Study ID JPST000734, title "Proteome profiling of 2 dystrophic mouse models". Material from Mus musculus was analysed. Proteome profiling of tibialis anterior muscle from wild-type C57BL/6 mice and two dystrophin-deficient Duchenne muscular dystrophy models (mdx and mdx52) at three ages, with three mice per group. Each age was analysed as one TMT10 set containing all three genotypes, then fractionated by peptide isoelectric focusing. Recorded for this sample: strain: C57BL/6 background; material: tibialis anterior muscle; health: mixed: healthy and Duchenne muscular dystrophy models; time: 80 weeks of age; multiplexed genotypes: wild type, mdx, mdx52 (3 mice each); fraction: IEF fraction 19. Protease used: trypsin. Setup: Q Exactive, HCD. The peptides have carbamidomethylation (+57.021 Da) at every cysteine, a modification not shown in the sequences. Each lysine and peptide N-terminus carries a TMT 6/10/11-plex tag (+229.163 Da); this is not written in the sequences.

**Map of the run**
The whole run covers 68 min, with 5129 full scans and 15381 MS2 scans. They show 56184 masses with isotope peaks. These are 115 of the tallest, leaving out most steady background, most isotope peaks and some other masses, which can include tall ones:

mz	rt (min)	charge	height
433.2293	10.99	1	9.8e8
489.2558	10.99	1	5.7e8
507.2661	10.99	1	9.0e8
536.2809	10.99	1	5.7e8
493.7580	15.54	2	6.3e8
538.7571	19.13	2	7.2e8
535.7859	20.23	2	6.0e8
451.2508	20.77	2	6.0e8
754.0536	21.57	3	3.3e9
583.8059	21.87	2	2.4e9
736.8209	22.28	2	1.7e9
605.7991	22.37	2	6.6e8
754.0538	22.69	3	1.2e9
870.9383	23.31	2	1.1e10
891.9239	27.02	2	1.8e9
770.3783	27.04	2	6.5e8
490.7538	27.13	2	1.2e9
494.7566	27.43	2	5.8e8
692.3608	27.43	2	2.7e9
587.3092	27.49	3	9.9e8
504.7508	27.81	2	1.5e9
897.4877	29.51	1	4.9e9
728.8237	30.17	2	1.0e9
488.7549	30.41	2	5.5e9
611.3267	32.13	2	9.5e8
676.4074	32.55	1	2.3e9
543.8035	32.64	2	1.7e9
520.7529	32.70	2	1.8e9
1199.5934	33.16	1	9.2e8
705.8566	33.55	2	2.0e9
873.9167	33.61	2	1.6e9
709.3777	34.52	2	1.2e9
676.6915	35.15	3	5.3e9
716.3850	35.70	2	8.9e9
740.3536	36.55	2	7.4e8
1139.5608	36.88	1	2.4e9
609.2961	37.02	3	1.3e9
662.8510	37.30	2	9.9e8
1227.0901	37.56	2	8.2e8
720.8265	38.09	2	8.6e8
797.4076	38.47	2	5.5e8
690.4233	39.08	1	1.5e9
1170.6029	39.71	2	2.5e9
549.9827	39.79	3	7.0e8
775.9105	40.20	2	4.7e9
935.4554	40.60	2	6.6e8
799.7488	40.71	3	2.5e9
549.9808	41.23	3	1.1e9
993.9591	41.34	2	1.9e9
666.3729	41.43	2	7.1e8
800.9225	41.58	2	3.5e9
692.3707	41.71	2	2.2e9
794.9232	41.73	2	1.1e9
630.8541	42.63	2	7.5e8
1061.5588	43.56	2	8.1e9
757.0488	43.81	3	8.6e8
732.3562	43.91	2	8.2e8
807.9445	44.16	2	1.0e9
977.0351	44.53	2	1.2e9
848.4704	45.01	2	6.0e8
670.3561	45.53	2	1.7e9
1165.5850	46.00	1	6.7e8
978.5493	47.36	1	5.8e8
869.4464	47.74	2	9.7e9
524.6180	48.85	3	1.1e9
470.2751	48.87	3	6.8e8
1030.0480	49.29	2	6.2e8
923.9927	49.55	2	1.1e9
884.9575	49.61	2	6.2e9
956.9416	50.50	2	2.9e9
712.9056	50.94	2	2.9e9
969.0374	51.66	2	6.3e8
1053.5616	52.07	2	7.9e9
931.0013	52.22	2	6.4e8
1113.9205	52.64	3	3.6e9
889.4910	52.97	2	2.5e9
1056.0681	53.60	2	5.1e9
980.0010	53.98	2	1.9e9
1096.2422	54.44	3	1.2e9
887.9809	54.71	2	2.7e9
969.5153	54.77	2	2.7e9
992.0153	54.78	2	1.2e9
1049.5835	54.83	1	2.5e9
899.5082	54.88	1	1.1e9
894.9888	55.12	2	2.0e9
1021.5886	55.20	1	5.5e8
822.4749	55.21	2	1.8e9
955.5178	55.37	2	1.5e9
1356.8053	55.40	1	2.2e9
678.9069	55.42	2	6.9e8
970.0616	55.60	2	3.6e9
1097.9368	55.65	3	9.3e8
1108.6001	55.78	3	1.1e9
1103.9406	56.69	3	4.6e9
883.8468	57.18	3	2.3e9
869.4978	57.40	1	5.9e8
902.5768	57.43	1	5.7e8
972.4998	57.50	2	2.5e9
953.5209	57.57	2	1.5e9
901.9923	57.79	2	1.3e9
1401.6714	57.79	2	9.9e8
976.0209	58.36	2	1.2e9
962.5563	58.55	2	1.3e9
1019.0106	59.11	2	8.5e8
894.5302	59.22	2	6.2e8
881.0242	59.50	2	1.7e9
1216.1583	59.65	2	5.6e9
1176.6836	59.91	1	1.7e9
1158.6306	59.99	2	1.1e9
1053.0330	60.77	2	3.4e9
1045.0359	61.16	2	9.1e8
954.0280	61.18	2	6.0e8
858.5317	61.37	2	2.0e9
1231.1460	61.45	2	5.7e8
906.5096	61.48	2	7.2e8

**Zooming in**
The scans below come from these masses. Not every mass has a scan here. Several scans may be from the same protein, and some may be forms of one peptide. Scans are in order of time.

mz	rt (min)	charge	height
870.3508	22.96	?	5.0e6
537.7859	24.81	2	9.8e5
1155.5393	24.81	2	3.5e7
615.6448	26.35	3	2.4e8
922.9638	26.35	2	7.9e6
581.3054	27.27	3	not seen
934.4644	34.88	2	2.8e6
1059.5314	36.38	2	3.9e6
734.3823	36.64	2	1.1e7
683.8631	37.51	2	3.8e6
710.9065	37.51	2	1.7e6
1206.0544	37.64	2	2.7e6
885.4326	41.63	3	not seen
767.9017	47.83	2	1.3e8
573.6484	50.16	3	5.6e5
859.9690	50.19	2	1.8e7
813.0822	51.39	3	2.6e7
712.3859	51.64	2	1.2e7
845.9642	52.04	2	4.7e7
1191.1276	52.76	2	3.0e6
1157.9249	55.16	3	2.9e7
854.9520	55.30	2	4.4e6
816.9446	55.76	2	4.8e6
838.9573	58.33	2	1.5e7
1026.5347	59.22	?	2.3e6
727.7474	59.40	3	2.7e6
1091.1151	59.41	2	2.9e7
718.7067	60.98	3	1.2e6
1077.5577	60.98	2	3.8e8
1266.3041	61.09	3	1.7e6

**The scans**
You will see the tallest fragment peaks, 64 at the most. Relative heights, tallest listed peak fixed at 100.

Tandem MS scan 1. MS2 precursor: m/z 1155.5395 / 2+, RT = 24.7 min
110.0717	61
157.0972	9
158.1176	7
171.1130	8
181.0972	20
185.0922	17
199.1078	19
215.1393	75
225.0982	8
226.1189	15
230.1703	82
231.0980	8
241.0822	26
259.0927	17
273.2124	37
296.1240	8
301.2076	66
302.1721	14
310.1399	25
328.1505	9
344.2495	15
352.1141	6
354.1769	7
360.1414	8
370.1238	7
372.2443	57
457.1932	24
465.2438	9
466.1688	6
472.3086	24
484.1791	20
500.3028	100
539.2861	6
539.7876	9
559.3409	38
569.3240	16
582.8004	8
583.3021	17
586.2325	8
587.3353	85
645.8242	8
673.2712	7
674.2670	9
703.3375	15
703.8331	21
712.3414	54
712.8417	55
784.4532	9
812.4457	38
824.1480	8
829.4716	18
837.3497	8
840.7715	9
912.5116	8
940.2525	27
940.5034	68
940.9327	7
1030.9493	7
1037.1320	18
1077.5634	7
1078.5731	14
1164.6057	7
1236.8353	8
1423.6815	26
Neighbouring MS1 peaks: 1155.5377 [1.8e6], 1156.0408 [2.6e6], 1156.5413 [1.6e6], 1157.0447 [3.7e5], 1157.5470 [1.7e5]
Explained peaks: y_2 at 215.14; y_3 at 302.17; b_1 at 301.21; b_2 at 372.24; b_3 at 500.30; b_4 at 587.34; b_6 at 812.45; b_7 at 940.50; b_8 at 1077.56; b_9 at 1164.61; b_12 at 1423.68; b_12++ at 712.34; b_4-H2O at 569.32; b_11-H2O++ at 645.82; b_12-H2O++ at 703.34; b_12-NH3++ at 703.83; a_1 at 273.21; a_2 at 344.25; a_3 at 472.31; a_4 at 559.34; a_6 at 784.45; a_7 at 912.51; SP-CO internal at 157.10; PT-CO internal at 171.11; PT-H2O internal at 181.10; SP internal at 185.09; PT internal at 199.11; HS internal at 225.10; PQ internal at 226.12; TE internal at 231.10; EE-H2O internal at 241.08; EE internal at 259.09; PTE-H2O internal at 310.14; PTE internal at 328.15; PQQ internal at 354.18; TEE internal at 360.14; PTEE internal at 457.19; PTEEE internal at 586.23; PTEEES internal at 673.27; imm(H) at 110.07; tag ion at 230.17; b_12++ M+1 at 712.84
Suggested sequence: AAQSPQQHSSGDPTEEESPV
Posterior probability: 99%
From: Monocarboxylate transporter 1 (Slc16a1, P53986)

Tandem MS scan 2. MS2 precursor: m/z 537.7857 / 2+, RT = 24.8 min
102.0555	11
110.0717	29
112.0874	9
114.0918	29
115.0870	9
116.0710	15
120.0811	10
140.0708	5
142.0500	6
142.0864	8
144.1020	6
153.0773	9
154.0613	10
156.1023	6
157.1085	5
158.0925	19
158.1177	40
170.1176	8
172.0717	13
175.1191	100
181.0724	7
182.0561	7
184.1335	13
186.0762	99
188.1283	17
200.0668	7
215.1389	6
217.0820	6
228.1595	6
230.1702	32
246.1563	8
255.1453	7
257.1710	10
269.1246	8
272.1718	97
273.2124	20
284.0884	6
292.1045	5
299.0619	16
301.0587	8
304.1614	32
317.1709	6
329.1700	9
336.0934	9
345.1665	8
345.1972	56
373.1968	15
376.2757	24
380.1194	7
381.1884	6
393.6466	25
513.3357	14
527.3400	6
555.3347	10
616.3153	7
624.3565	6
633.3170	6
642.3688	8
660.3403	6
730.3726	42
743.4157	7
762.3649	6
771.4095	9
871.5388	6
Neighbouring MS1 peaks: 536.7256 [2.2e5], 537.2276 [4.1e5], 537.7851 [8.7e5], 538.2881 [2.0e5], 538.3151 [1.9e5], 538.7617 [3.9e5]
Explained peaks: y_1 at 175.12; y_2 at 304.16; y_5 at 633.32; y_6 at 730.37; b_1 at 345.20; b_3 at 555.33; b_4 at 642.37; b_5 at 771.41; y_1-H2O at 157.11; y_1-NH3 at 158.09; b_4-H2O at 624.36; a_3 at 527.34; a_5 at 743.42; imm(E) at 102.06; imm(R-NH3) at 112.09; tag ion at 230.17
Suggested sequence: DPLSEER
Posterior probability: 99%
From: Inositol hexakisphosphate and diphosphoinositol-pentakisphosphate kinase 1 (Ppip5k1, A2ARP1)

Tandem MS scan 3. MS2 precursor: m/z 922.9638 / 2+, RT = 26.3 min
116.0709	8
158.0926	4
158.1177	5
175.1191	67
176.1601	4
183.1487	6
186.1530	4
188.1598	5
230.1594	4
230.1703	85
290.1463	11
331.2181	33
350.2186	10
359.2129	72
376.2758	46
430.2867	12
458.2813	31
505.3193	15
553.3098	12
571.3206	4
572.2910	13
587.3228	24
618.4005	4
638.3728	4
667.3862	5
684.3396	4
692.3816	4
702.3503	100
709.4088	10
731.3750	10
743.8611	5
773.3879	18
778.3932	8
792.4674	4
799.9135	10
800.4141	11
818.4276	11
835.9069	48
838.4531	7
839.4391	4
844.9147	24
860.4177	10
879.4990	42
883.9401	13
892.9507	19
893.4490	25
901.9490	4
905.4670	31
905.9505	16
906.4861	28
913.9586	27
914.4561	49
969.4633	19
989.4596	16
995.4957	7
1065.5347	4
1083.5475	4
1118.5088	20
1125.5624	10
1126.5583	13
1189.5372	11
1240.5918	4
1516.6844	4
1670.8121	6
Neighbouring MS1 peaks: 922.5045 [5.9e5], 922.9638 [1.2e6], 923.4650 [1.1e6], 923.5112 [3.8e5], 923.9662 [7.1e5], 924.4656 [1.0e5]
Explained peaks: y_1 at 175.12; y_2 at 290.15; y_10++ at 572.29; y_13++ at 743.86; b_1 at 359.21; b_2 at 458.28; b_3 at 587.32; b_4 at 702.35; b_5 at 773.39; b_6 at 860.42; b_7 at 989.46; b_8 at 1118.51; b_9 at 1189.54; b_12++ at 778.39; b_13 at 1670.81; b_13++ at 835.91; y_1-NH3 at 158.09; y_5-H2O at 638.37; y_6-H2O at 709.41; y_7-H2O at 838.45; y_7-NH3 at 839.44; y_10-H2O at 1125.56; y_10-NH3 at 1126.56; y_11-H2O at 1240.59; b_4-H2O at 684.34; a_1 at 331.22; a_2 at 430.29; parent-H2O++ at 913.96; parent-NH3++ at 914.46; tag ion at 230.17
Suggested sequence: EVEDASEEAPLRDR
Posterior probability: 99%
From: Sarcalumenin (Srl, Q7TQ48)

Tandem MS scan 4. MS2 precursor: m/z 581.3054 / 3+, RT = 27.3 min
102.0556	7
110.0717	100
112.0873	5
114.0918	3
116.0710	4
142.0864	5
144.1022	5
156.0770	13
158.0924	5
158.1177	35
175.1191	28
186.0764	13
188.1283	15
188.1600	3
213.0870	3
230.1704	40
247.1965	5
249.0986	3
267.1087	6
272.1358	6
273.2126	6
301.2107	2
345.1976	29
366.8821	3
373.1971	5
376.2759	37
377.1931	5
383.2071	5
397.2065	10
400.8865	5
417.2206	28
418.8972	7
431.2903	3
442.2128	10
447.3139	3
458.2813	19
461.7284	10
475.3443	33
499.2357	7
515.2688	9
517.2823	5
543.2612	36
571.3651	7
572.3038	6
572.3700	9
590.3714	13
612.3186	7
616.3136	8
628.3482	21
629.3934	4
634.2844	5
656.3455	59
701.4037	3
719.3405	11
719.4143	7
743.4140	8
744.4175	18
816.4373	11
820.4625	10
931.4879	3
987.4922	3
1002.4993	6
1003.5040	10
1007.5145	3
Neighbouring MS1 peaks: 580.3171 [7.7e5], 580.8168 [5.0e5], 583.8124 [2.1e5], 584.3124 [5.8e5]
Explained peaks: y_1 at 376.28; y_2 at 475.34; y_3 at 590.37; y_4 at 719.41; y_5 at 820.46; b_1 at 345.20; b_2 at 442.21; b_3 at 543.26; b_4 at 656.35; b_5++ at 397.21; b_6++ at 461.73; b_9++ at 634.28; y_4-H2O at 701.40; y_6-H2O at 931.49; a_3 at 515.27; a_4 at 628.35; HE-H2O internal at 249.10; HE internal at 267.11; imm(E) at 102.06; imm(H) at 110.07; tag ion at 230.17
Suggested sequence: DD(-18.01)TLHETEDVK
Posterior probability: 90%
From: Cytochrome b-c1 complex subunit 7 (Uqcrb, Q9D855)

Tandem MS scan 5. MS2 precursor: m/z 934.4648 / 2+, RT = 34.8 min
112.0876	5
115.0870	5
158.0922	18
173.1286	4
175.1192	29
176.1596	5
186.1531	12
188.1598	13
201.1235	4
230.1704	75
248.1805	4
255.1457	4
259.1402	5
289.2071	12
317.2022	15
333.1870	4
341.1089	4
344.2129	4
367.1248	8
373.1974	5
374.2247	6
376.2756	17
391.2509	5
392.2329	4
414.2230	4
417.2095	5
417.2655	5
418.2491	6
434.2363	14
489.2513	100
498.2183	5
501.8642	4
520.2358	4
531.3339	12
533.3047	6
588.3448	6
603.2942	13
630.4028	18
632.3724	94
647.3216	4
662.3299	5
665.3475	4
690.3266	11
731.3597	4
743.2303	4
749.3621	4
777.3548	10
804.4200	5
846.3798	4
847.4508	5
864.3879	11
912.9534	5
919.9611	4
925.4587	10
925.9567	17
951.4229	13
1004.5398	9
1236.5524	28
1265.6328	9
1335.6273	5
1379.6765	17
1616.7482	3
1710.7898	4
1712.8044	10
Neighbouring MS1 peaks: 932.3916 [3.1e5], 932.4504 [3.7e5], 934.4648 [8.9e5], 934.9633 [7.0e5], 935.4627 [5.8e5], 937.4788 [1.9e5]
Explained peaks: y_1 at 175.12; y_3 at 333.19; y_4 at 434.24; y_5 at 533.30; y_6 at 632.37; y_8 at 804.42; y_10 at 1004.54; y_13 at 1265.63; y_14 at 1379.68; b_1 at 317.20; b_2 at 374.22; b_3 at 489.25; b_4 at 603.29; b_5 at 690.33; b_6 at 777.35; b_7 at 864.39; b_8 at 951.42; b_11 at 1236.55; b_12 at 1335.63; y_1-NH3 at 158.09; y_2-NH3 at 259.14; y_4-NH3 at 417.21; b_7-H2O at 846.38; a_1 at 289.21; a_5 at 662.33; a_6 at 749.36; parent-H2O++ at 925.46; parent-NH3++ at 925.96; SL-CO internal at 173.13; SL internal at 201.12; imm(R-NH3) at 112.09; tag ion at 230.17
Suggested sequence: SGDNSSSSLGDVVTGTR
Posterior probability: 99%
From: Voltage-dependent L-type calcium channel subunit beta-1 (Cacnb1, Q8R3Z5)

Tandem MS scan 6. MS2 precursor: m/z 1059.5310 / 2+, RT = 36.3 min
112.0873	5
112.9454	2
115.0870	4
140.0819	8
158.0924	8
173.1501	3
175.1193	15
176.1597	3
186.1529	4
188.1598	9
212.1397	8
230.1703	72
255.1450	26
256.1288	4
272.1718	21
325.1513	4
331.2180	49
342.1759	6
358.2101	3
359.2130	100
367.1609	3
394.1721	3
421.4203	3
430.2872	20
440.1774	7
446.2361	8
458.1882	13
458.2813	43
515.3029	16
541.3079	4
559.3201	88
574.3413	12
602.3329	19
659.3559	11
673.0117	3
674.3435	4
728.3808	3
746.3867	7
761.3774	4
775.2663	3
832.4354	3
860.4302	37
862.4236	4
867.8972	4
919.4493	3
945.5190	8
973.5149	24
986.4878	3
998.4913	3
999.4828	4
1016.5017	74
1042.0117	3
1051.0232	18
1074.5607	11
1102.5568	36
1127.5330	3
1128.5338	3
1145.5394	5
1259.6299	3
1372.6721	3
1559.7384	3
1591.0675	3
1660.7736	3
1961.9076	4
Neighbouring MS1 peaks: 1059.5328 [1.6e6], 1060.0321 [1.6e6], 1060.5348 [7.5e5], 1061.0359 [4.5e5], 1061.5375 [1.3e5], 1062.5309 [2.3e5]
Explained peaks: y_1 at 175.12; y_2 at 272.17; y_4 at 446.24; y_5 at 559.32; y_6 at 674.34; y_7 at 761.38; y_8 at 862.42; y_9 at 919.45; y_10 at 1016.50; y_11 at 1145.54; y_13 at 1372.67; y_17 at 1660.77; b_1 at 359.21; b_2 at 458.28; b_3 at 515.30; b_4 at 602.33; b_5 at 659.36; b_6 at 746.39; b_7 at 860.43; b_8 at 973.51; b_9 at 1102.56; b_14 at 1559.74; y_1-NH3 at 158.09; y_2-NH3 at 255.15; y_3-NH3 at 342.18; y_5-H2O at 541.31; y_10-H2O at 998.49; y_10-NH3 at 999.48; y_11-H2O at 1127.53; b_6-H2O at 728.38; a_1 at 331.22; a_2 at 430.29; a_4 at 574.34; a_7 at 832.44; a_8 at 945.52; a_9 at 1074.56; parent-NH3++ at 1051.02; PGT internal at 256.13; PGTSD internal at 458.19; imm(R-NH3) at 112.09; tag ion at 230.17; y_11-H2O M+1 at 1128.53
Suggested sequence: EVGSGSNLEPGTSDLSSPR
Posterior probability: 99%
From: Protein phosphatase 1 regulatory subunit 3A (Ppp1r3a, Q99MR9)

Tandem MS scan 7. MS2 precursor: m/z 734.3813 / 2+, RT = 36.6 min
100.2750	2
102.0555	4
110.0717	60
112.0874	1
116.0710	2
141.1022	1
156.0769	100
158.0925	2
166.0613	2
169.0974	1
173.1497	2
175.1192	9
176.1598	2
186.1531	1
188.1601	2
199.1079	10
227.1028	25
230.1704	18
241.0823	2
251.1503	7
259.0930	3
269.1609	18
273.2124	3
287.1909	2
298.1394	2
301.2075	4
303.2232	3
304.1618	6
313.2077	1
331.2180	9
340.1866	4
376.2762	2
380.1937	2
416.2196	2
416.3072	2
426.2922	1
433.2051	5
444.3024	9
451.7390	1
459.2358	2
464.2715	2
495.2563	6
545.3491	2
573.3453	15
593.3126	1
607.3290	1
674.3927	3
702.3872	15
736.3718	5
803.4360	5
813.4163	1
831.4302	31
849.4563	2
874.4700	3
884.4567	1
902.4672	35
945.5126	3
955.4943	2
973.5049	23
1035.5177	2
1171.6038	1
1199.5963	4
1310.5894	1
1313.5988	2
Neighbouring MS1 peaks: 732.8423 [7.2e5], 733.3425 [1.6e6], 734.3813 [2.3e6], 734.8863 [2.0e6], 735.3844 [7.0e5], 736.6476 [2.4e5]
Explained peaks: y_1 at 156.08; y_2 at 269.16; y_4 at 495.26; b_1 at 331.22; b_2 at 444.30; b_3 at 573.35; b_4 at 702.39; b_5 at 831.43; b_6 at 902.47; b_7 at 973.50; b_9 at 1199.60; y_2-H2O at 251.15; y_3-H2O at 380.19; b_2-H2O at 426.29; b_5-H2O at 813.42; b_6-H2O at 884.46; b_7-H2O at 955.49; a_1 at 303.22; a_2 at 416.31; a_3 at 545.35; a_4 at 674.39; a_5 at 803.44; a_6 at 874.47; a_7 at 945.51; a_9 at 1171.60; AP-CO internal at 141.10; AP internal at 169.10; PE-CO internal at 199.11; PE internal at 227.10; EE-H2O internal at 241.08; EE internal at 259.09; APE internal at 298.14; PEI internal at 340.19; imm(E) at 102.06; imm(H) at 110.07; tag ion at 230.17
Suggested sequence: TIEEEAAPEIH
Posterior probability: 99%
From: Voltage-dependent L-type calcium channel subunit alpha-1S (Cacna1s, Q02789)

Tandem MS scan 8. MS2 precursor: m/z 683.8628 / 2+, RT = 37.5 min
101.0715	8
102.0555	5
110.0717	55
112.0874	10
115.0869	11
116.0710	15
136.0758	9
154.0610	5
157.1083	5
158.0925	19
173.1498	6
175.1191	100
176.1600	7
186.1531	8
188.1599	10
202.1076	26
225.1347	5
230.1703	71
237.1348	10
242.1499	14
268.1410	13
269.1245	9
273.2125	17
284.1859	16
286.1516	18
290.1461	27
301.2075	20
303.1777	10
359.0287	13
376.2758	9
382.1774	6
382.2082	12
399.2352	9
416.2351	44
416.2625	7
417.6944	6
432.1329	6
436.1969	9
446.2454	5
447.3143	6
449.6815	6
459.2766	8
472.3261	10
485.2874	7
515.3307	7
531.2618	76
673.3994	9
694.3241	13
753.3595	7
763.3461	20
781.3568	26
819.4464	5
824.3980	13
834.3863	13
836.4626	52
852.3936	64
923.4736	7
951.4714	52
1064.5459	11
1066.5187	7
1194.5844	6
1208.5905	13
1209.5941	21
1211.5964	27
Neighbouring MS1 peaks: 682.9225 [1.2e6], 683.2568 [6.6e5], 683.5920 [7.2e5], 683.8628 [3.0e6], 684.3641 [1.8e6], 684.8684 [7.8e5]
Explained peaks: y_1 at 175.12; y_2 at 303.18; y_3 at 416.26; y_4 at 515.33; y_6 at 673.40; y_7 at 836.46; y_9 at 1066.52; b_1 at 301.21; b_2 at 416.24; b_3 at 531.26; b_4 at 694.32; b_5 at 781.36; b_6 at 852.39; b_7 at 951.47; b_8 at 1064.55; y_1-H2O at 157.11; y_1-NH3 at 158.09; y_2-NH3 at 286.15; y_3-NH3 at 399.24; b_5-H2O at 763.35; b_6-H2O at 834.39; a_1 at 273.21; a_5 at 753.36; a_6 at 824.40; a_7 at 923.47; LQ internal at 242.15; imm(Q) at 101.07; imm(R-NH3) at 112.09; imm(Y) at 136.08; tag ion at 230.17
Suggested sequence: ADDYSAVLQR
Posterior probability: 99%
From: Sarcalumenin (Srl, Q7TQ48)

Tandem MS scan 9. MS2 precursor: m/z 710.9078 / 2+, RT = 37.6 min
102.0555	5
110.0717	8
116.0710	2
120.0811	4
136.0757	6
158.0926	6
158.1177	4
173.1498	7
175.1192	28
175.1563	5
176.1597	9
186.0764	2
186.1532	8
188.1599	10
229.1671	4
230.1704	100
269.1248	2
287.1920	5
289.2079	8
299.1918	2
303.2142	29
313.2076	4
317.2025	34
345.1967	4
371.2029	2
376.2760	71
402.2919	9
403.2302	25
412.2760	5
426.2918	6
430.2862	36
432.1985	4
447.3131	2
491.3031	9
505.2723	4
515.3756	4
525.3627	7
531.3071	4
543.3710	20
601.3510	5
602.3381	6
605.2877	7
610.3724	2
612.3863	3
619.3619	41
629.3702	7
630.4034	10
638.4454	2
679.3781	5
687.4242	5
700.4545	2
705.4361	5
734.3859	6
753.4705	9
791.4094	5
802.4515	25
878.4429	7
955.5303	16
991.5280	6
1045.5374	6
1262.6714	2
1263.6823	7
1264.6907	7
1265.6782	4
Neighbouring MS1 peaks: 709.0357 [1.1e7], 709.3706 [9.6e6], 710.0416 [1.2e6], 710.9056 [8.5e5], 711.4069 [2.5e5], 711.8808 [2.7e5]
Explained peaks: y_1 at 376.28; y_2 at 491.30; y_3 at 619.36; y_4 at 734.39; y_5 at 791.41; y_6 at 878.44; y_7 at 991.53; b_1 at 317.20; b_2 at 430.29; b_3 at 543.37; b_4 at 630.40; b_5 at 687.42; b_6 at 802.45; b_8 at 1045.54; y_3-H2O at 601.35; y_3-NH3 at 602.34; b_2-H2O at 412.28; b_3-H2O at 525.36; b_4-H2O at 612.39; a_1 at 289.21; a_2 at 402.29; a_3 at 515.38; tag ion at 230.17
Suggested sequence: SLLSGN(+0.98)QDK
Posterior probability: 99%
From: Microtubule-associated protein (Map4, A0A0G2JFH2)

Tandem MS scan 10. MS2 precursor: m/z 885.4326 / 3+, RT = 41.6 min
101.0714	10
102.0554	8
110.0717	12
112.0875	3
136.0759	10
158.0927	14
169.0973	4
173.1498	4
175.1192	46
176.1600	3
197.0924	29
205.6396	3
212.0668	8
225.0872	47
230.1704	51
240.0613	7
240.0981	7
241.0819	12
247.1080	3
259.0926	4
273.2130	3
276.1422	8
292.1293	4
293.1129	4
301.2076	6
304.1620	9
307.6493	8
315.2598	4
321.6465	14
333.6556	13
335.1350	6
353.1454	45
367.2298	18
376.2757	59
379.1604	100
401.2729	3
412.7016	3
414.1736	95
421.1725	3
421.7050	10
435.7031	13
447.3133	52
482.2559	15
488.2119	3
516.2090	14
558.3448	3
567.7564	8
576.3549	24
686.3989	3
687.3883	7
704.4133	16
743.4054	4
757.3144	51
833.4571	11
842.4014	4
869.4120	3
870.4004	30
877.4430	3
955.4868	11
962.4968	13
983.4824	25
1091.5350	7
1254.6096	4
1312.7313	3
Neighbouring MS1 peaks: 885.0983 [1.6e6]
Explained peaks: y_1 at 376.28; y_2 at 447.31; y_3 at 576.35; b_1 at 367.23; b_2 at 482.26; b_3++ at 321.65; b_4 at 757.31; b_4++ at 379.16; b_5 at 870.40; b_5++ at 435.70; b_6 at 983.48; y_3-H2O at 558.34; a_5 at 842.40; a_6 at 955.49; EE-H2O internal at 241.08; EE internal at 259.09; QY internal at 292.13; YE internal at 293.11; EQY internal at 421.17; imm(Q) at 101.07; imm(E) at 102.06; imm(H) at 110.07; imm(R-NH3) at 112.09; imm(Y) at 136.08; tag ion at 230.17
Suggested sequence: HDCDLLREQYEEEMEAK at M+1
Posterior probability: 90%
From: Myosin-6 (Myh6, Q02566)

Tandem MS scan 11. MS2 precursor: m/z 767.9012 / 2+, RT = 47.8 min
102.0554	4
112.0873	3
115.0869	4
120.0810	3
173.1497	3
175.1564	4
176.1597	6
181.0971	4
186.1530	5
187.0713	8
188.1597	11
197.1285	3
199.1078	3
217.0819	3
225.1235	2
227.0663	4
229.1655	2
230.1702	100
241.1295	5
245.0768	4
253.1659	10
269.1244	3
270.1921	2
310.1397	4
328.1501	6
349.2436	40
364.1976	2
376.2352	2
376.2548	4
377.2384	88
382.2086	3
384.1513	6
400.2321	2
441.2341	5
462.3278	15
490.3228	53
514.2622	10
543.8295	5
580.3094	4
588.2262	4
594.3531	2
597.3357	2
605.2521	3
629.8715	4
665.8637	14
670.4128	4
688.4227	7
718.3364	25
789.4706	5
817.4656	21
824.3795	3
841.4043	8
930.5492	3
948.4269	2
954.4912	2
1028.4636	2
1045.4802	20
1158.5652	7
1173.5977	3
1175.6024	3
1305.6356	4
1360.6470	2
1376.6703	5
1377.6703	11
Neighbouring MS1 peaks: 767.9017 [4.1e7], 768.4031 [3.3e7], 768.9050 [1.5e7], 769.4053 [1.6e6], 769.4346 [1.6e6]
Explained peaks: y_5 at 605.25; y_6 at 718.34; y_8 at 948.43; y_9 at 1045.48; y_10 at 1158.57; b_1 at 377.24; b_2 at 490.32; b_4 at 688.42; b_5 at 817.47; b_6 at 930.55; b_7++ at 543.83; b_9++ at 665.86; y_2-H2O at 187.07; y_5-NH3 at 588.23; b_4-H2O at 670.41; a_1 at 349.24; a_2 at 462.33; a_5 at 789.47; PT-H2O internal at 181.10; PT internal at 199.11; ED-CO internal at 217.08; ED-H2O internal at 227.07; ED internal at 245.08; LR internal at 270.19; PTE-H2O internal at 310.14; PTE internal at 328.15; LPTE internal at 441.23; LRED internal at 514.26; PTELR internal at 597.34; imm(E) at 102.06; imm(R-NH3) at 112.09; imm(F) at 120.08; tag ion at 230.17
Suggested sequence: FLPTELREDEG
Posterior probability: 99%
From: Talin 2 (Tln2, A0A1L1SQ51)

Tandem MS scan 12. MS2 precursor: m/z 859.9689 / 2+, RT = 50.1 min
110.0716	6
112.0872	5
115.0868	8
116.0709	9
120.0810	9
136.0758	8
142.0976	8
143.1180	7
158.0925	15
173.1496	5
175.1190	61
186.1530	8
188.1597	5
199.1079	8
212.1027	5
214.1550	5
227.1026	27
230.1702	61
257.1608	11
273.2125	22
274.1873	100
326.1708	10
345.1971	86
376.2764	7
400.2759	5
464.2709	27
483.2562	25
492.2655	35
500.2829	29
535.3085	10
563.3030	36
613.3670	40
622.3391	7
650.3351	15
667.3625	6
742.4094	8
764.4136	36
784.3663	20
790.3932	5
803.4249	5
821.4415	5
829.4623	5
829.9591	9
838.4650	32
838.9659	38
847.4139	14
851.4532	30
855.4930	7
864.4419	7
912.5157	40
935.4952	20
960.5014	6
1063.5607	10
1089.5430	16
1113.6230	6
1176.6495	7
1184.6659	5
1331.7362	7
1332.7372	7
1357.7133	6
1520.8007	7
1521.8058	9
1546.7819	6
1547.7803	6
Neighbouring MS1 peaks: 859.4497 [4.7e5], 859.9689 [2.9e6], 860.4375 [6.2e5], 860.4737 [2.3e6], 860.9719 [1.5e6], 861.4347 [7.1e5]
Explained peaks: y_1 at 175.12; y_2 at 274.19; y_4 at 500.28; y_5 at 613.37; y_6 at 742.41; y_7 at 855.49; y_8 at 912.52; y_9++ at 535.31; b_1 at 345.20; b_2 at 492.27; b_3 at 563.30; b_4 at 650.34; b_6 at 864.44; y_1-NH3 at 158.09; y_2-NH3 at 257.16; y_4-NH3 at 483.26; y_7-NH3 at 838.47; y_12-NH3 at 1357.71; b_5-NH3 at 790.39; b_6-NH3 at 847.41; b_7-NH3 at 960.50; b_8-NH3 at 1089.54; a_2 at 464.27; a_4 at 622.34; parent-NH3++ at 851.45; PE-CO internal at 199.11; PE internal at 227.10; PEV internal at 326.17; imm(R-NH3) at 112.09; imm(F) at 120.08; tag ion at 230.17
Suggested sequence: DFASR(+0.98)GIEIPEVR
Posterior probability: 85%
Lower-ranked matches: something unlisted, probability 15%
From: Dihydrolipoyl dehydrogenase, mitochondrial (Dld, O08749)

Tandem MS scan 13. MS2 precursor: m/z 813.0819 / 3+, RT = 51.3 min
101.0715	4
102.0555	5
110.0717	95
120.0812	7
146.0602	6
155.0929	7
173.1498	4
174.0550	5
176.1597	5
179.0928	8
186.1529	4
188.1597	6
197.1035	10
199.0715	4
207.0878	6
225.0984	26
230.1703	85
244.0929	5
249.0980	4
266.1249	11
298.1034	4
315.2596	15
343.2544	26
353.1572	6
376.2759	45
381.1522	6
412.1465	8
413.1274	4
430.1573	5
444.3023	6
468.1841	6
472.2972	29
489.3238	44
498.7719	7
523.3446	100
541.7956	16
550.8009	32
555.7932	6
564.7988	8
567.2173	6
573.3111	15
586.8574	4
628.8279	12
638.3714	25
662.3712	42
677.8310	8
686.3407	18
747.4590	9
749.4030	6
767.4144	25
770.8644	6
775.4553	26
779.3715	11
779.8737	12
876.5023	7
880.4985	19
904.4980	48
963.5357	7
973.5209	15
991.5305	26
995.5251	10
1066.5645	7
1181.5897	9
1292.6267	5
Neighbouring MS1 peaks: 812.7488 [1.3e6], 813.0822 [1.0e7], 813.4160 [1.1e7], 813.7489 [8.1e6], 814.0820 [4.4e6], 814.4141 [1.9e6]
Explained peaks: y_1 at 376.28; y_2 at 523.34; y_3 at 638.37; y_4 at 767.41; y_5 at 880.50; y_6 at 995.53; y_7 at 1066.56; y_8 at 1181.59; b_1 at 343.25; b_2 at 472.30; b_3 at 662.37; b_4 at 775.46; b_5 at 904.50; b_6 at 991.53; b_7++ at 564.80; b_8++ at 628.83; b_9++ at 686.34; b_11++ at 779.37; y_4-H2O at 749.40; y_9-NH3 at 1292.63; b_6-H2O at 973.52; b_7-H2O++ at 555.79; b_9-NH3++ at 677.83; b_11-NH3++ at 770.86; a_1 at 315.26; a_2 at 444.30; a_4 at 747.46; a_5 at 876.50; a_6 at 963.54; SH-CO internal at 197.10; SH-H2O internal at 207.09; SH internal at 225.10; QD internal at 244.09; HQ internal at 266.12; SHQ internal at 353.16; HQD internal at 381.15; QDAD internal at 430.16; SHQD internal at 468.18; imm(Q) at 101.07; imm(E) at 102.06; imm(H) at 110.07; imm(F) at 120.08; tag ion at 230.17; b_11++ M+1 at 779.87
Suggested sequence: IEW(+3.99)LESHQDADIEDFK
Posterior probability: 90%
From: Endoplasmic reticulum chaperone BiP (Hspa5, P20029)

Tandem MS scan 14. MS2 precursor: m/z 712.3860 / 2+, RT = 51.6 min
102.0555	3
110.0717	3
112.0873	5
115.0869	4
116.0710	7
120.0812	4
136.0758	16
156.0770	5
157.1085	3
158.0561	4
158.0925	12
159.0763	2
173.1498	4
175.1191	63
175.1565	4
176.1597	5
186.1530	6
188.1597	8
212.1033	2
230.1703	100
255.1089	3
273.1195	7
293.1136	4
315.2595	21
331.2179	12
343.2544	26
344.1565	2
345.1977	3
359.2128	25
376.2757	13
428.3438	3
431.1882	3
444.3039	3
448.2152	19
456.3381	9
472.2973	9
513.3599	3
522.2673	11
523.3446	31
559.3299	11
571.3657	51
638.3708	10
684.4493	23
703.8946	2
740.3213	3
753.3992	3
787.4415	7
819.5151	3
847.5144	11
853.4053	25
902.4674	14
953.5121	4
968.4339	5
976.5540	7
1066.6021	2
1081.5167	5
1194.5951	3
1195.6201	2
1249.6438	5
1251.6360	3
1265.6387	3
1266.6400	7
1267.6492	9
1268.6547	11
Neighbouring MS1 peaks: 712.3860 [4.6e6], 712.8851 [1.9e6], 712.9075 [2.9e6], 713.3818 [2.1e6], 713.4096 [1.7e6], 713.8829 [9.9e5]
Explained peaks: y_1 at 175.12; y_4 at 448.22; y_6 at 740.32; y_7 at 853.41; y_8 at 968.43; y_9 at 1081.52; b_1 at 343.25; b_2 at 456.34; b_3 at 571.37; b_4 at 684.45; b_5 at 847.51; b_6 at 976.55; b_9 at 1249.64; y_1-H2O at 157.11; y_1-NH3 at 158.09; y_2-NH3 at 273.12; y_3-NH3 at 344.16; y_4-NH3 at 431.19; a_1 at 315.26; a_2 at 428.34; a_5 at 819.52; SA internal at 159.08; YE internal at 293.11; imm(E) at 102.06; imm(R-NH3) at 112.09; imm(Y) at 136.08; tag ion at 230.17
Suggested sequence: LLDLYESADR
Posterior probability: 99%
From: Superkiller complex protein 3 (Skic3, F8VPK0)

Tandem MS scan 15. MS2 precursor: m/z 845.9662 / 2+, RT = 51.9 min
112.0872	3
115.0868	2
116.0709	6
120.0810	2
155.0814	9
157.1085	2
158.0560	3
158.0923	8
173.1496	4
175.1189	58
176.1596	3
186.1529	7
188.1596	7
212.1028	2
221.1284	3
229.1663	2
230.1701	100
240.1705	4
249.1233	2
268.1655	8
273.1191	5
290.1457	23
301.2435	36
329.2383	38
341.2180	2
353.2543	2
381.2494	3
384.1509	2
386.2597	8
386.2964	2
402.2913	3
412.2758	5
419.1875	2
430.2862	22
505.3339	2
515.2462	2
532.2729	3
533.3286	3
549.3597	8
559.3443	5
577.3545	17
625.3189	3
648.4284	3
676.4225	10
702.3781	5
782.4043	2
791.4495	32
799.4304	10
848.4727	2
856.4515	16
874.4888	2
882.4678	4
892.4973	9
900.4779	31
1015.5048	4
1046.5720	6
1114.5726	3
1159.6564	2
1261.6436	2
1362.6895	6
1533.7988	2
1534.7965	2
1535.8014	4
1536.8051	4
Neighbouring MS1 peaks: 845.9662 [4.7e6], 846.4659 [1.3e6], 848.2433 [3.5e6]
Explained peaks: y_1 at 175.12; y_2 at 290.15; y_3 at 419.19; y_4 at 532.27; y_6 at 702.38; y_7 at 799.43; y_8 at 900.48; y_9 at 1015.50; y_10 at 1114.57; y_11 at 1261.64; y_12 at 1362.69; b_1 at 329.24; b_2 at 430.29; b_3 at 577.35; b_4 at 676.42; b_5 at 791.45; b_6 at 892.50; b_8 at 1046.57; b_9 at 1159.66; y_1-H2O at 157.11; y_1-NH3 at 158.09; y_2-NH3 at 273.12; y_4-NH3 at 515.25; y_7-NH3 at 782.40; y_8-H2O at 882.47; b_2-H2O at 412.28; b_3-H2O at 559.34; b_6-H2O at 874.49; a_1 at 301.24; a_2 at 402.29; a_3 at 549.36; a_4 at 648.43; PG internal at 155.08; TF-CO internal at 221.13; TF internal at 249.12; PGI internal at 268.17; PGII internal at 381.25; PGIIEN(+0.98) internal at 625.32; imm(R-NH3) at 112.09; imm(F) at 120.08; tag ion at 230.17
Suggested sequence: VTFVDTPGIIEN(+0.98)R
Posterior probability: 99%
From: Sarcalumenin (Srl, Q7TQ48)

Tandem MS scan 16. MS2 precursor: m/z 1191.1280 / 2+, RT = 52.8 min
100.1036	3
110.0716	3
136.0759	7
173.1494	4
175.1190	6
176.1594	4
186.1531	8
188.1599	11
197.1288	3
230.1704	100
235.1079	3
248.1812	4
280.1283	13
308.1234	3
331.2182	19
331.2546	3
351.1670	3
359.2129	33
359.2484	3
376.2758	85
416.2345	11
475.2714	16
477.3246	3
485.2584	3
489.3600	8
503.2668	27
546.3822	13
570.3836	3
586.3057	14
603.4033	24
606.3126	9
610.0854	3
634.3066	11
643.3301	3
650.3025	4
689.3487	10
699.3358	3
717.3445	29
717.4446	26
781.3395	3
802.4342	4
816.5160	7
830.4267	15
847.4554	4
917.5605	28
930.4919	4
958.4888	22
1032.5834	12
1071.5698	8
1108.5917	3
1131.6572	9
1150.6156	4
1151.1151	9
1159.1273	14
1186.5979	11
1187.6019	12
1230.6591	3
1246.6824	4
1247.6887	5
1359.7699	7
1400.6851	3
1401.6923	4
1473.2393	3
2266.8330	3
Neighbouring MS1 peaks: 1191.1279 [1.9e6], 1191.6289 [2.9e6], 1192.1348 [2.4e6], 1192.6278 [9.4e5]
Explained peaks: y_1 at 376.28; y_2 at 489.36; y_3 at 546.38; y_4 at 603.40; y_5 at 717.44; y_6 at 816.52; y_7 at 917.56; y_8 at 1032.58; y_9 at 1131.66; y_10 at 1246.68; y_11 at 1359.77; b_1 at 359.21; b_2 at 416.23; b_3 at 503.27; b_4 at 634.31; b_5 at 781.34; y_1-NH3 at 359.25; b_3-H2O at 485.26; b_5-CH4SO at 717.34; b_6-CH4SO at 830.43; b_7-CH4SO at 958.49; b_8-CH4SO at 1071.57; b_9-CH4SO at 1186.60; b_11-CH4SO at 1400.69; a_1 at 331.22; a_3 at 475.27; a_4 at 606.31; parent-CH4SO++ at 1159.13; tag ion at 230.17; b_9-CH4SO M+1 at 1187.60; y_10 M+1 at 1247.69; b_11-CH4SO M+1 at 1401.69
Suggested sequence: EGSMM(+15.99)LQIDVDTVNGGLK
Posterior probability: 85%
Lower-ranked matches: EGSM(+15.99)MLQIDVDTVNGGLK, probability 15%
From: Methanethiol oxidase (Selenbp1, P17563)

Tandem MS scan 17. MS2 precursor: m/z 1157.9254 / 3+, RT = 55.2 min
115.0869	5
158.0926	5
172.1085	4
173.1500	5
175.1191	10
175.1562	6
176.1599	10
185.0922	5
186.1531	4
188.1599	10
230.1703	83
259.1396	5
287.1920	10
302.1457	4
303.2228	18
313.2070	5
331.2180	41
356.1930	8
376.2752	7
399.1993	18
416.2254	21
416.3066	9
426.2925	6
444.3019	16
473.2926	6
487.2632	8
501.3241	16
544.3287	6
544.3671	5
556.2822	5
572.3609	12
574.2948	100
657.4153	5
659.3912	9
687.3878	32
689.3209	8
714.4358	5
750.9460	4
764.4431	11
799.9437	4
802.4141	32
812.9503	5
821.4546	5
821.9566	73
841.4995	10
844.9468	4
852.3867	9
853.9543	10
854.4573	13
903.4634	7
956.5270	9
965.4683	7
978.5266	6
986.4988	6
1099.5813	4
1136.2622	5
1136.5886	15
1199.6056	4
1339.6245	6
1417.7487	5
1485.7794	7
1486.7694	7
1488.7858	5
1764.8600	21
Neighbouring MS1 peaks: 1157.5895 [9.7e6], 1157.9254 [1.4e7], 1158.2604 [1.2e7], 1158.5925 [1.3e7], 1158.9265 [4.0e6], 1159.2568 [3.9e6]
Explained peaks: y_1 at 175.12; y_4 at 416.23; y_5 at 487.26; y_6 at 574.29; y_7 at 689.32; y_8 at 852.39; y_9 at 965.47; y_12 at 1339.62; y_17 at 1764.86; b_1 at 331.22; b_2 at 444.30; b_3 at 501.32; b_4 at 572.36; b_5 at 687.39; b_6 at 802.41; b_7 at 903.46; b_12++ at 853.95; y_1-NH3 at 158.09; y_3-NH3 at 302.15; y_4-NH3 at 399.20; y_6-H2O at 556.28; b_2-H2O at 426.29; b_8-CH4SO at 986.50; b_9-CH4SO at 1099.58; b_12-H2O++ at 844.95; a_1 at 303.22; a_2 at 416.31; a_4 at 544.37; a_5 at 659.39; parent-CH4SO+++ at 1136.26; PS internal at 185.09; KD internal at 473.29; AKD internal at 544.33; LAKD internal at 657.42; tag ion at 230.17; b_12++ M+1 at 854.46; parent-CH4SO+++ M+1 at 1136.59
Suggested sequence: TLGADDTM(+15.99)LAKDPASGICTLLYDSAPSGR at M+1
Posterior probability: 99%
From: Phosphorylase b kinase regulatory subunit alpha, skeletal muscle isoform (Phka1, P18826)

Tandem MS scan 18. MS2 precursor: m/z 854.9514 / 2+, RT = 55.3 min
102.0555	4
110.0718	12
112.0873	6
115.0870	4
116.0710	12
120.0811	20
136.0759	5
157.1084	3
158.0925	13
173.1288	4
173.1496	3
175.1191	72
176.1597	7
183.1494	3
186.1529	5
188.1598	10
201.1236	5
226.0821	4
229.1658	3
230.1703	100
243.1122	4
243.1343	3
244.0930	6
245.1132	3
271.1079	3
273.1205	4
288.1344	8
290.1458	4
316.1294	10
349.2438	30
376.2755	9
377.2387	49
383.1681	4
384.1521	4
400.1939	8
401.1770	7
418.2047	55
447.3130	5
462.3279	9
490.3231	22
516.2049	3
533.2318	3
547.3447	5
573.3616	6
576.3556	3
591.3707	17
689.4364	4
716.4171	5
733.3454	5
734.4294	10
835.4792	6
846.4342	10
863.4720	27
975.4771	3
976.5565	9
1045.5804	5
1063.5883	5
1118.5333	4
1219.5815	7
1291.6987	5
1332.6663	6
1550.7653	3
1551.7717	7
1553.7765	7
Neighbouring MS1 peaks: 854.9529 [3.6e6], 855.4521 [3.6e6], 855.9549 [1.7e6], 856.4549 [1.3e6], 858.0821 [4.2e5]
Explained peaks: y_1 at 175.12; y_2 at 290.15; y_3 at 418.20; y_4 at 533.23; y_6 at 733.35; y_7 at 846.43; y_8 at 975.48; y_9 at 1118.53; y_10 at 1219.58; y_11 at 1332.67; b_1 at 377.24; b_2 at 490.32; b_3 at 591.37; b_4 at 734.43; b_5 at 863.47; b_6 at 976.56; b_7 at 1063.59; b_9 at 1291.70; y_1-H2O at 157.11; y_1-NH3 at 158.09; y_2-NH3 at 273.12; y_3-H2O at 400.19; y_3-NH3 at 401.18; y_4-NH3 at 516.20; b_3-H2O at 573.36; b_4-H2O at 716.42; b_7-H2O at 1045.58; a_1 at 349.24; a_2 at 462.33; a_5 at 835.48; LS-CO internal at 173.13; LS internal at 201.12; EL internal at 243.13; DQ internal at 244.09; TE(+14.02) internal at 245.11; imm(E) at 102.06; imm(R-NH3) at 112.09; imm(F) at 120.08; tag ion at 230.17
Suggested sequence: FLTE(+14.02)ELSLDQDR
Posterior probability: 90%
From: D-dopachrome decarboxylase (Ddt, O35215)

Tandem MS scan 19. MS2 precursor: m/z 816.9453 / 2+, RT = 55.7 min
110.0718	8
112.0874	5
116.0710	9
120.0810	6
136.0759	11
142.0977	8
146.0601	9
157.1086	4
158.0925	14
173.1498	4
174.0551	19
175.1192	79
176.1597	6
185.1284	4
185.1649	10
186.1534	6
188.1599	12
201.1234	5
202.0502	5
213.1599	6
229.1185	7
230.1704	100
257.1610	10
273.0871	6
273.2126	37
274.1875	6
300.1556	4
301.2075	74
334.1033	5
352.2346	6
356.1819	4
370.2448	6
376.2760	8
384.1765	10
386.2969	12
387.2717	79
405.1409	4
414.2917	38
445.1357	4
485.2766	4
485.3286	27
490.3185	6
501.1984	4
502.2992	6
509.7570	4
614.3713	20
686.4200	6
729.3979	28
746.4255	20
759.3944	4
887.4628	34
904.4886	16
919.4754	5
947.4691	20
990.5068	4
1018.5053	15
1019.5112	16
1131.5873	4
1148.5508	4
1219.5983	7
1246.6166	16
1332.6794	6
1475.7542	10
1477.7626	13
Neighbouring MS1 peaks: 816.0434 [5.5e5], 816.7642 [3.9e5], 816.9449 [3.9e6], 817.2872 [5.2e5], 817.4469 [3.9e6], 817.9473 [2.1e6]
Explained peaks: y_1 at 175.12; y_2 at 274.19; y_3 at 387.27; y_4 at 502.30; y_6 at 686.42; y_7 at 904.49; y_8 at 1019.51; y_9 at 1148.55; y_10 at 1219.60; y_11 at 1332.68; b_1 at 301.21; b_2 at 414.29; b_3 at 485.33; b_4 at 614.37; b_5 at 729.40; b_6 at 947.47; b_7 at 1018.51; b_8 at 1131.59; b_9 at 1246.62; y_1-H2O at 157.11; y_1-NH3 at 158.09; y_2-NH3 at 257.16; y_3-NH3 at 370.24; y_4-NH3 at 485.28; y_7-NH3 at 887.46; a_1 at 273.21; a_2 at 386.30; a_6 at 919.48; a_7 at 990.51; LA internal at 185.13; LV-CO internal at 185.16; LD-CO internal at 201.12; LV internal at 213.16; LD internal at 229.12; ALD internal at 300.16; DW(+31.99) internal at 334.10; DW(+31.99)A internal at 405.14; imm(R-NH3) at 112.09; tag ion at 230.17
Suggested sequence: ALAEDW(+31.99)ALDLVR
Posterior probability: 90%
From: Adenylyltransferase and sulfurtransferase MOCS3 (Mocs3, A2BDX3)

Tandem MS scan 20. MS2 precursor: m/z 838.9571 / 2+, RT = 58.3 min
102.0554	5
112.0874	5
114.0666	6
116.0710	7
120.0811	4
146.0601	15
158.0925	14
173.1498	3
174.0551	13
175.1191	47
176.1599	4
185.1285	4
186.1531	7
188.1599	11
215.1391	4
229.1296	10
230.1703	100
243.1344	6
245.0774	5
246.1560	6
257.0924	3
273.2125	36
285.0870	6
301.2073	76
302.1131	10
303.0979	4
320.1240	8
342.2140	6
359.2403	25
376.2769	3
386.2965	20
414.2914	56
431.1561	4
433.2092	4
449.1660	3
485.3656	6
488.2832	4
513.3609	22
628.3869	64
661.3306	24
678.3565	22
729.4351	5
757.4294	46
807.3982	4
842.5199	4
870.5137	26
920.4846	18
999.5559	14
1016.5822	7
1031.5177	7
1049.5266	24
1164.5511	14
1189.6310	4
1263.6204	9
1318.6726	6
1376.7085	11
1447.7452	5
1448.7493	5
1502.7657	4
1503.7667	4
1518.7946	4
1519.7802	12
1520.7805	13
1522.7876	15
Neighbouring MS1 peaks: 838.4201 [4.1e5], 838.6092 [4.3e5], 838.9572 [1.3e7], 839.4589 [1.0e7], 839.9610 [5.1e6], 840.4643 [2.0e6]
Explained peaks: y_1 at 175.12; y_2 at 246.16; y_3 at 359.24; y_4 at 488.28; y_5 at 678.36; y_6 at 807.40; y_7 at 920.48; y_8 at 1049.53; y_9 at 1164.55; y_10 at 1263.62; y_11 at 1376.71; b_1 at 301.21; b_2 at 414.29; b_3 at 513.36; b_4 at 628.39; b_5 at 757.43; b_6 at 870.51; b_7 at 999.56; b_8 at 1189.63; b_9 at 1318.67; y_1-NH3 at 158.09; y_2-NH3 at 229.13; y_3-NH3 at 342.21; y_5-NH3 at 661.33; y_8-H2O at 1031.52; a_1 at 273.21; a_2 at 386.30; a_3 at 485.37; a_5 at 729.44; a_6 at 842.52; IA internal at 185.13; EL-CO internal at 215.14; EL internal at 243.13; DE internal at 245.08; EW(+3.99)-H2O internal at 302.11; EW(+3.99) internal at 320.12; EW(+3.99)E-H2O internal at 431.16; LEW(+3.99) internal at 433.21; EW(+3.99)E internal at 449.17; imm(E) at 102.06; imm(R-NH3) at 112.09; tag ion at 230.17
Suggested sequence: ALVDELEW(+3.99)EIAR
Posterior probability: 90%
From: Protein canopy homolog 2 (Cnpy2, Q9QXT0)

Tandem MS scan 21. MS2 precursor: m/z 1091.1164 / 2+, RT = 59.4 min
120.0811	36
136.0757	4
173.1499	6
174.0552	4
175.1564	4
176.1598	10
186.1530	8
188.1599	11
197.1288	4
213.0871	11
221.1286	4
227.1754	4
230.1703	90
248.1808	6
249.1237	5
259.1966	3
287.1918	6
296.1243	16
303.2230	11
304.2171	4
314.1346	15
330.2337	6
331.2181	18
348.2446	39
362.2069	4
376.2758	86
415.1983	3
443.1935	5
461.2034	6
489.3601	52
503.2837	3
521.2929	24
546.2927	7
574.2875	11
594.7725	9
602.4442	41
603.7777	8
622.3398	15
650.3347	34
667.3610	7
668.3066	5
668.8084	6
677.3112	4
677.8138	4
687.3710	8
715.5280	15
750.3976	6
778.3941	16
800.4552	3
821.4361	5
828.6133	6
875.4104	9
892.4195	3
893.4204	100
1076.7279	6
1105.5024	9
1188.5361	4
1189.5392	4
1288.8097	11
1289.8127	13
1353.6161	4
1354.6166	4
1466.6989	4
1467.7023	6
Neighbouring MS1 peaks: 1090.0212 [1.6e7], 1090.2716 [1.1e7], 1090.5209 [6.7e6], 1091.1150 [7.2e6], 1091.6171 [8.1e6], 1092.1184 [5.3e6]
Explained peaks: y_1 at 376.28; y_2 at 489.36; y_3 at 602.44; y_4 at 715.53; y_5 at 828.61; y_7 at 1076.73; y_9 at 1288.81; b_1 at 331.22; b_2 at 521.29; b_3 at 650.33; b_4 at 778.39; b_5 at 893.42; b_7 at 1105.50; b_9 at 1353.62; b_10 at 1466.70; b_2-H2O at 503.28; b_5-H2O at 875.41; b_8-H2O at 1188.54; a_1 at 303.22; a_3 at 622.34; a_4 at 750.40; DP internal at 213.09; TF-CO internal at 221.13; LI internal at 227.18; TF internal at 249.12; PDT-H2O internal at 296.12; PDT internal at 314.13; TFL internal at 362.21; PDTF internal at 461.20; PDTFL internal at 574.29; PDTFLI internal at 687.37; imm(F) at 120.08; tag ion at 230.17; b_8-H2O M+1 at 1189.54; y_9 M+1 at 1289.81; b_9 M+1 at 1354.62; b_10 M+1 at 1467.70
Suggested sequence: TW(+3.99)EQDPDTFLIIIK
Posterior probability: 90%
From: 3-hydroxyisobutyryl-CoA hydrolase, mitochondrial (Hibch, Q8QZS1)

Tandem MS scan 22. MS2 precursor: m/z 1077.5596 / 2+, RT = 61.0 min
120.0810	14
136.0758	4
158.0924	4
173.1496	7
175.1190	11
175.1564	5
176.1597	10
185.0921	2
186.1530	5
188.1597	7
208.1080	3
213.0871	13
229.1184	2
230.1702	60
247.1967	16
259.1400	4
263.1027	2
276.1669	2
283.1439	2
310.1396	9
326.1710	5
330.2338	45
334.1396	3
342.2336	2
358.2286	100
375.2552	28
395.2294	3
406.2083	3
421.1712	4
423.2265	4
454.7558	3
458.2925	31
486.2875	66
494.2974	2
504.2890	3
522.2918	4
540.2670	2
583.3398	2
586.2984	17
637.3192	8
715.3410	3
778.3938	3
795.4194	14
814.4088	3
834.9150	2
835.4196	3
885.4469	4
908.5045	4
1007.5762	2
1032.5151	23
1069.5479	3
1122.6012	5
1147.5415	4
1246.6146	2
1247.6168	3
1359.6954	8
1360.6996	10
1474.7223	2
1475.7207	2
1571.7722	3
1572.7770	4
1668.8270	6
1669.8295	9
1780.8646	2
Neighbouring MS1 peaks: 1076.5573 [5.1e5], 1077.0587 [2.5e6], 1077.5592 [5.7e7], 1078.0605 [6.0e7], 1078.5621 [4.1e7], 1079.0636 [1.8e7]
Explained peaks: y_1 at 175.12; y_2 at 276.17; y_4 at 586.30; y_5 at 715.34; y_6 at 814.41; y_7 at 885.45; y_8 at 1032.52; y_9 at 1147.54; y_10 at 1246.61; y_11 at 1359.70; y_12 at 1474.72; y_13 at 1571.77; y_14 at 1668.83; y_14++ at 834.92; b_1 at 358.23; b_2 at 486.29; b_3 at 583.34; b_5 at 795.42; b_6 at 908.50; b_7 at 1007.58; b_8 at 1122.60; y_1-NH3 at 158.09; y_2-NH3 at 259.14; y_3-NH3 at 406.21; b_5-NH3 at 778.39; a_1 at 330.23; a_2 at 458.29; PD-CO internal at 185.09; PD internal at 213.09; DL internal at 229.12; DF internal at 263.10; PPD internal at 310.14; PDL internal at 326.17; DFA internal at 334.14; PPDL internal at 423.23; PPDLV internal at 522.29; PDLVD internal at 540.27; PPDLVD internal at 637.32; imm(F) at 120.08; imm(Y) at 136.08; tag ion at 230.17; y_14++ M+1 at 835.42; y_10 M+1 at 1247.62; y_11 M+1 at 1360.70; y_12 M+1 at 1475.72; y_13 M+1 at 1572.78; y_14 M+1 at 1669.83
Suggested sequence: QQPPDLVDFAVEYFTR
Posterior probability: 99%
From: cAMP-dependent protein kinase type II-alpha regulatory subunit (Prkar2a, Q8K1M3)

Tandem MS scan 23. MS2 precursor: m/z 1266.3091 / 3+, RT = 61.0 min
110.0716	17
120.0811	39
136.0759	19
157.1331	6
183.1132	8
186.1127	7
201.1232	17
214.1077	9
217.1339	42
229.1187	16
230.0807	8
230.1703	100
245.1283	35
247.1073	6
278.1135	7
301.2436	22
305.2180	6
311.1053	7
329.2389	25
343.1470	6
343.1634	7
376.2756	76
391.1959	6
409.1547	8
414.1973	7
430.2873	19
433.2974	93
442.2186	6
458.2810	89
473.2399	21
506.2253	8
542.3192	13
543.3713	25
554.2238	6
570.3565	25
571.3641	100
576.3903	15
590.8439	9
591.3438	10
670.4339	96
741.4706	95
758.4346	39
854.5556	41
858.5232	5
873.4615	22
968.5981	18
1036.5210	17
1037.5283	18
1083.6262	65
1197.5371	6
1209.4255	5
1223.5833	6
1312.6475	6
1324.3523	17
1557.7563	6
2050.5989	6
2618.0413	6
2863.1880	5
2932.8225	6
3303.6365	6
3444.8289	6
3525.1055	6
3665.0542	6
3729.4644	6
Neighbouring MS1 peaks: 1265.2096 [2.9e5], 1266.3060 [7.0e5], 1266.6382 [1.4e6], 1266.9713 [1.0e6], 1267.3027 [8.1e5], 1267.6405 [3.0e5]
Explained peaks: y_1 at 376.28; y_2 at 433.30; y_3 at 570.36; y_5 at 758.43; y_6 at 873.46; y_7 at 1036.52; b_1 at 329.24; b_2 at 458.28; b_3 at 571.36; b_4 at 670.43; b_5 at 741.47; b_6 at 854.56; b_7 at 968.60; b_8 at 1083.63; y_11-CH4SO at 1557.76; a_1 at 301.24; a_2 at 430.29; a_3 at 543.37; ID-CO internal at 201.12; PF-CO internal at 217.13; ID internal at 229.12; PF internal at 245.13; NY internal at 278.11; YM(+15.99) internal at 311.11; IND internal at 343.16; LNY internal at 391.20; NYM internal at 409.15; AIND internal at 414.20; DPFI internal at 473.24; DLNY internal at 506.23; FQYD internal at 554.22; imm(H) at 110.07; imm(F) at 120.08; imm(Y) at 136.08; tag ion at 230.17; y_7 M+1 at 1037.53
Suggested sequence: VEIVAINDPFIDLNYMVYM(+15.99)FQYDSTHGK
Posterior probability: 65%
Lower-ranked matches: VEIVAINDPFIDLNYM(+15.99)VYMFQYDSTHGK, probability 35%
From: Glyceraldehyde-3-phosphate dehydrogenase (Gapdh, P16858)

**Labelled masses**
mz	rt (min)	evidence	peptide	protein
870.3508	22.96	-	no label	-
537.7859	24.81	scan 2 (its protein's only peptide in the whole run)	DPLSEER	Ppip5k1 (rests on one peptide)
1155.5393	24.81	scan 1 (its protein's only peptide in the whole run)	AAQSPQQHSSGDPTEEESPV	Slc16a1 (rests on one peptide)
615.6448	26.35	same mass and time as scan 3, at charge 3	EVEDASEEAPLRDR	Srl
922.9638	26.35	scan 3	EVEDASEEAPLRDR	Srl
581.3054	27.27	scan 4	DD(-18.01)TLHETEDVK	Uqcrb
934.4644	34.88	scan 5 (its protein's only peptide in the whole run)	SGDNSSSSLGDVVTGTR	Cacnb1 (rests on one peptide)
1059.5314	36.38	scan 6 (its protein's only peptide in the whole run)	EVGSGSNLEPGTSDLSSPR	Ppp1r3a (rests on one peptide)
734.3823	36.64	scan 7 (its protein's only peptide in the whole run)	TIEEEAAPEIH	Cacna1s (rests on one peptide)
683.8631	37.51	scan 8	ADDYSAVLQR	Srl
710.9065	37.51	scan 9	SLLSGN(+0.98)QDK	Map4
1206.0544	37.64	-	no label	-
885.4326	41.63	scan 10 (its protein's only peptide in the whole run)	HDCDLLREQYEEEMEAK at M+1	Myh6 (rests on one peptide)
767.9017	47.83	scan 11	FLPTELREDEG	Tln2
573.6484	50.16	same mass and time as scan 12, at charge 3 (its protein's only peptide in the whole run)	DFASR(+0.98)GIEIPEVR	Dld (rests on one peptide)
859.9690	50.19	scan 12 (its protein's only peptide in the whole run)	DFASR(+0.98)GIEIPEVR	Dld (rests on one peptide)
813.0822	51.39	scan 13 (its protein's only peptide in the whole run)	IEW(+3.99)LESHQDADIEDFK	Hspa5 (rests on one peptide)
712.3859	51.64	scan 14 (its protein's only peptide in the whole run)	LLDLYESADR	Skic3 (rests on one peptide)
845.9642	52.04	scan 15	VTFVDTPGIIEN(+0.98)R	Srl
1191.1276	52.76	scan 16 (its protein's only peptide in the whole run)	EGSMM(+15.99)LQIDVDTVNGGLK (site uncertain)	Selenbp1 (rests on one peptide)
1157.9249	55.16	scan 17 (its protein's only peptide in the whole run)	TLGADDTM(+15.99)LAKDPASGICTLLYDSAPSGR at M+1	Phka1 (rests on one peptide)
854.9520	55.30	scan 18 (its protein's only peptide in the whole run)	FLTE(+14.02)ELSLDQDR	Ddt (rests on one peptide)
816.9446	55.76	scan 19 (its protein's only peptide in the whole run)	ALAEDW(+31.99)ALDLVR	Mocs3 (rests on one peptide)
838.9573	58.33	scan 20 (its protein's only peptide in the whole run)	ALVDELEW(+3.99)EIAR	Cnpy2 (rests on one peptide)
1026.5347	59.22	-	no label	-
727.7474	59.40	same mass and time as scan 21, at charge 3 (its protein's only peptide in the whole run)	TW(+3.99)EQDPDTFLIIIK	Hibch (rests on one peptide)
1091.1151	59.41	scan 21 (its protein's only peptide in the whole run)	TW(+3.99)EQDPDTFLIIIK	Hibch (rests on one peptide)
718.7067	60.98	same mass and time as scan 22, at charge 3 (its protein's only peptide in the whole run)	QQPPDLVDFAVEYFTR	Prkar2a (rests on one peptide)
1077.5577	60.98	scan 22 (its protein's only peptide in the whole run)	QQPPDLVDFAVEYFTR	Prkar2a (rests on one peptide)
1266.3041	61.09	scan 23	VEIVAINDPFIDLNYMVYM(+15.99)FQYDSTHGK (site uncertain)	Gapdh

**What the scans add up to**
- Scans 3, 8 and 15: 3 peptides of Sarcalumenin (Srl, Q7TQ48). These scans cover residues 21-34, 49-58 and 185-197 of its 472 residues.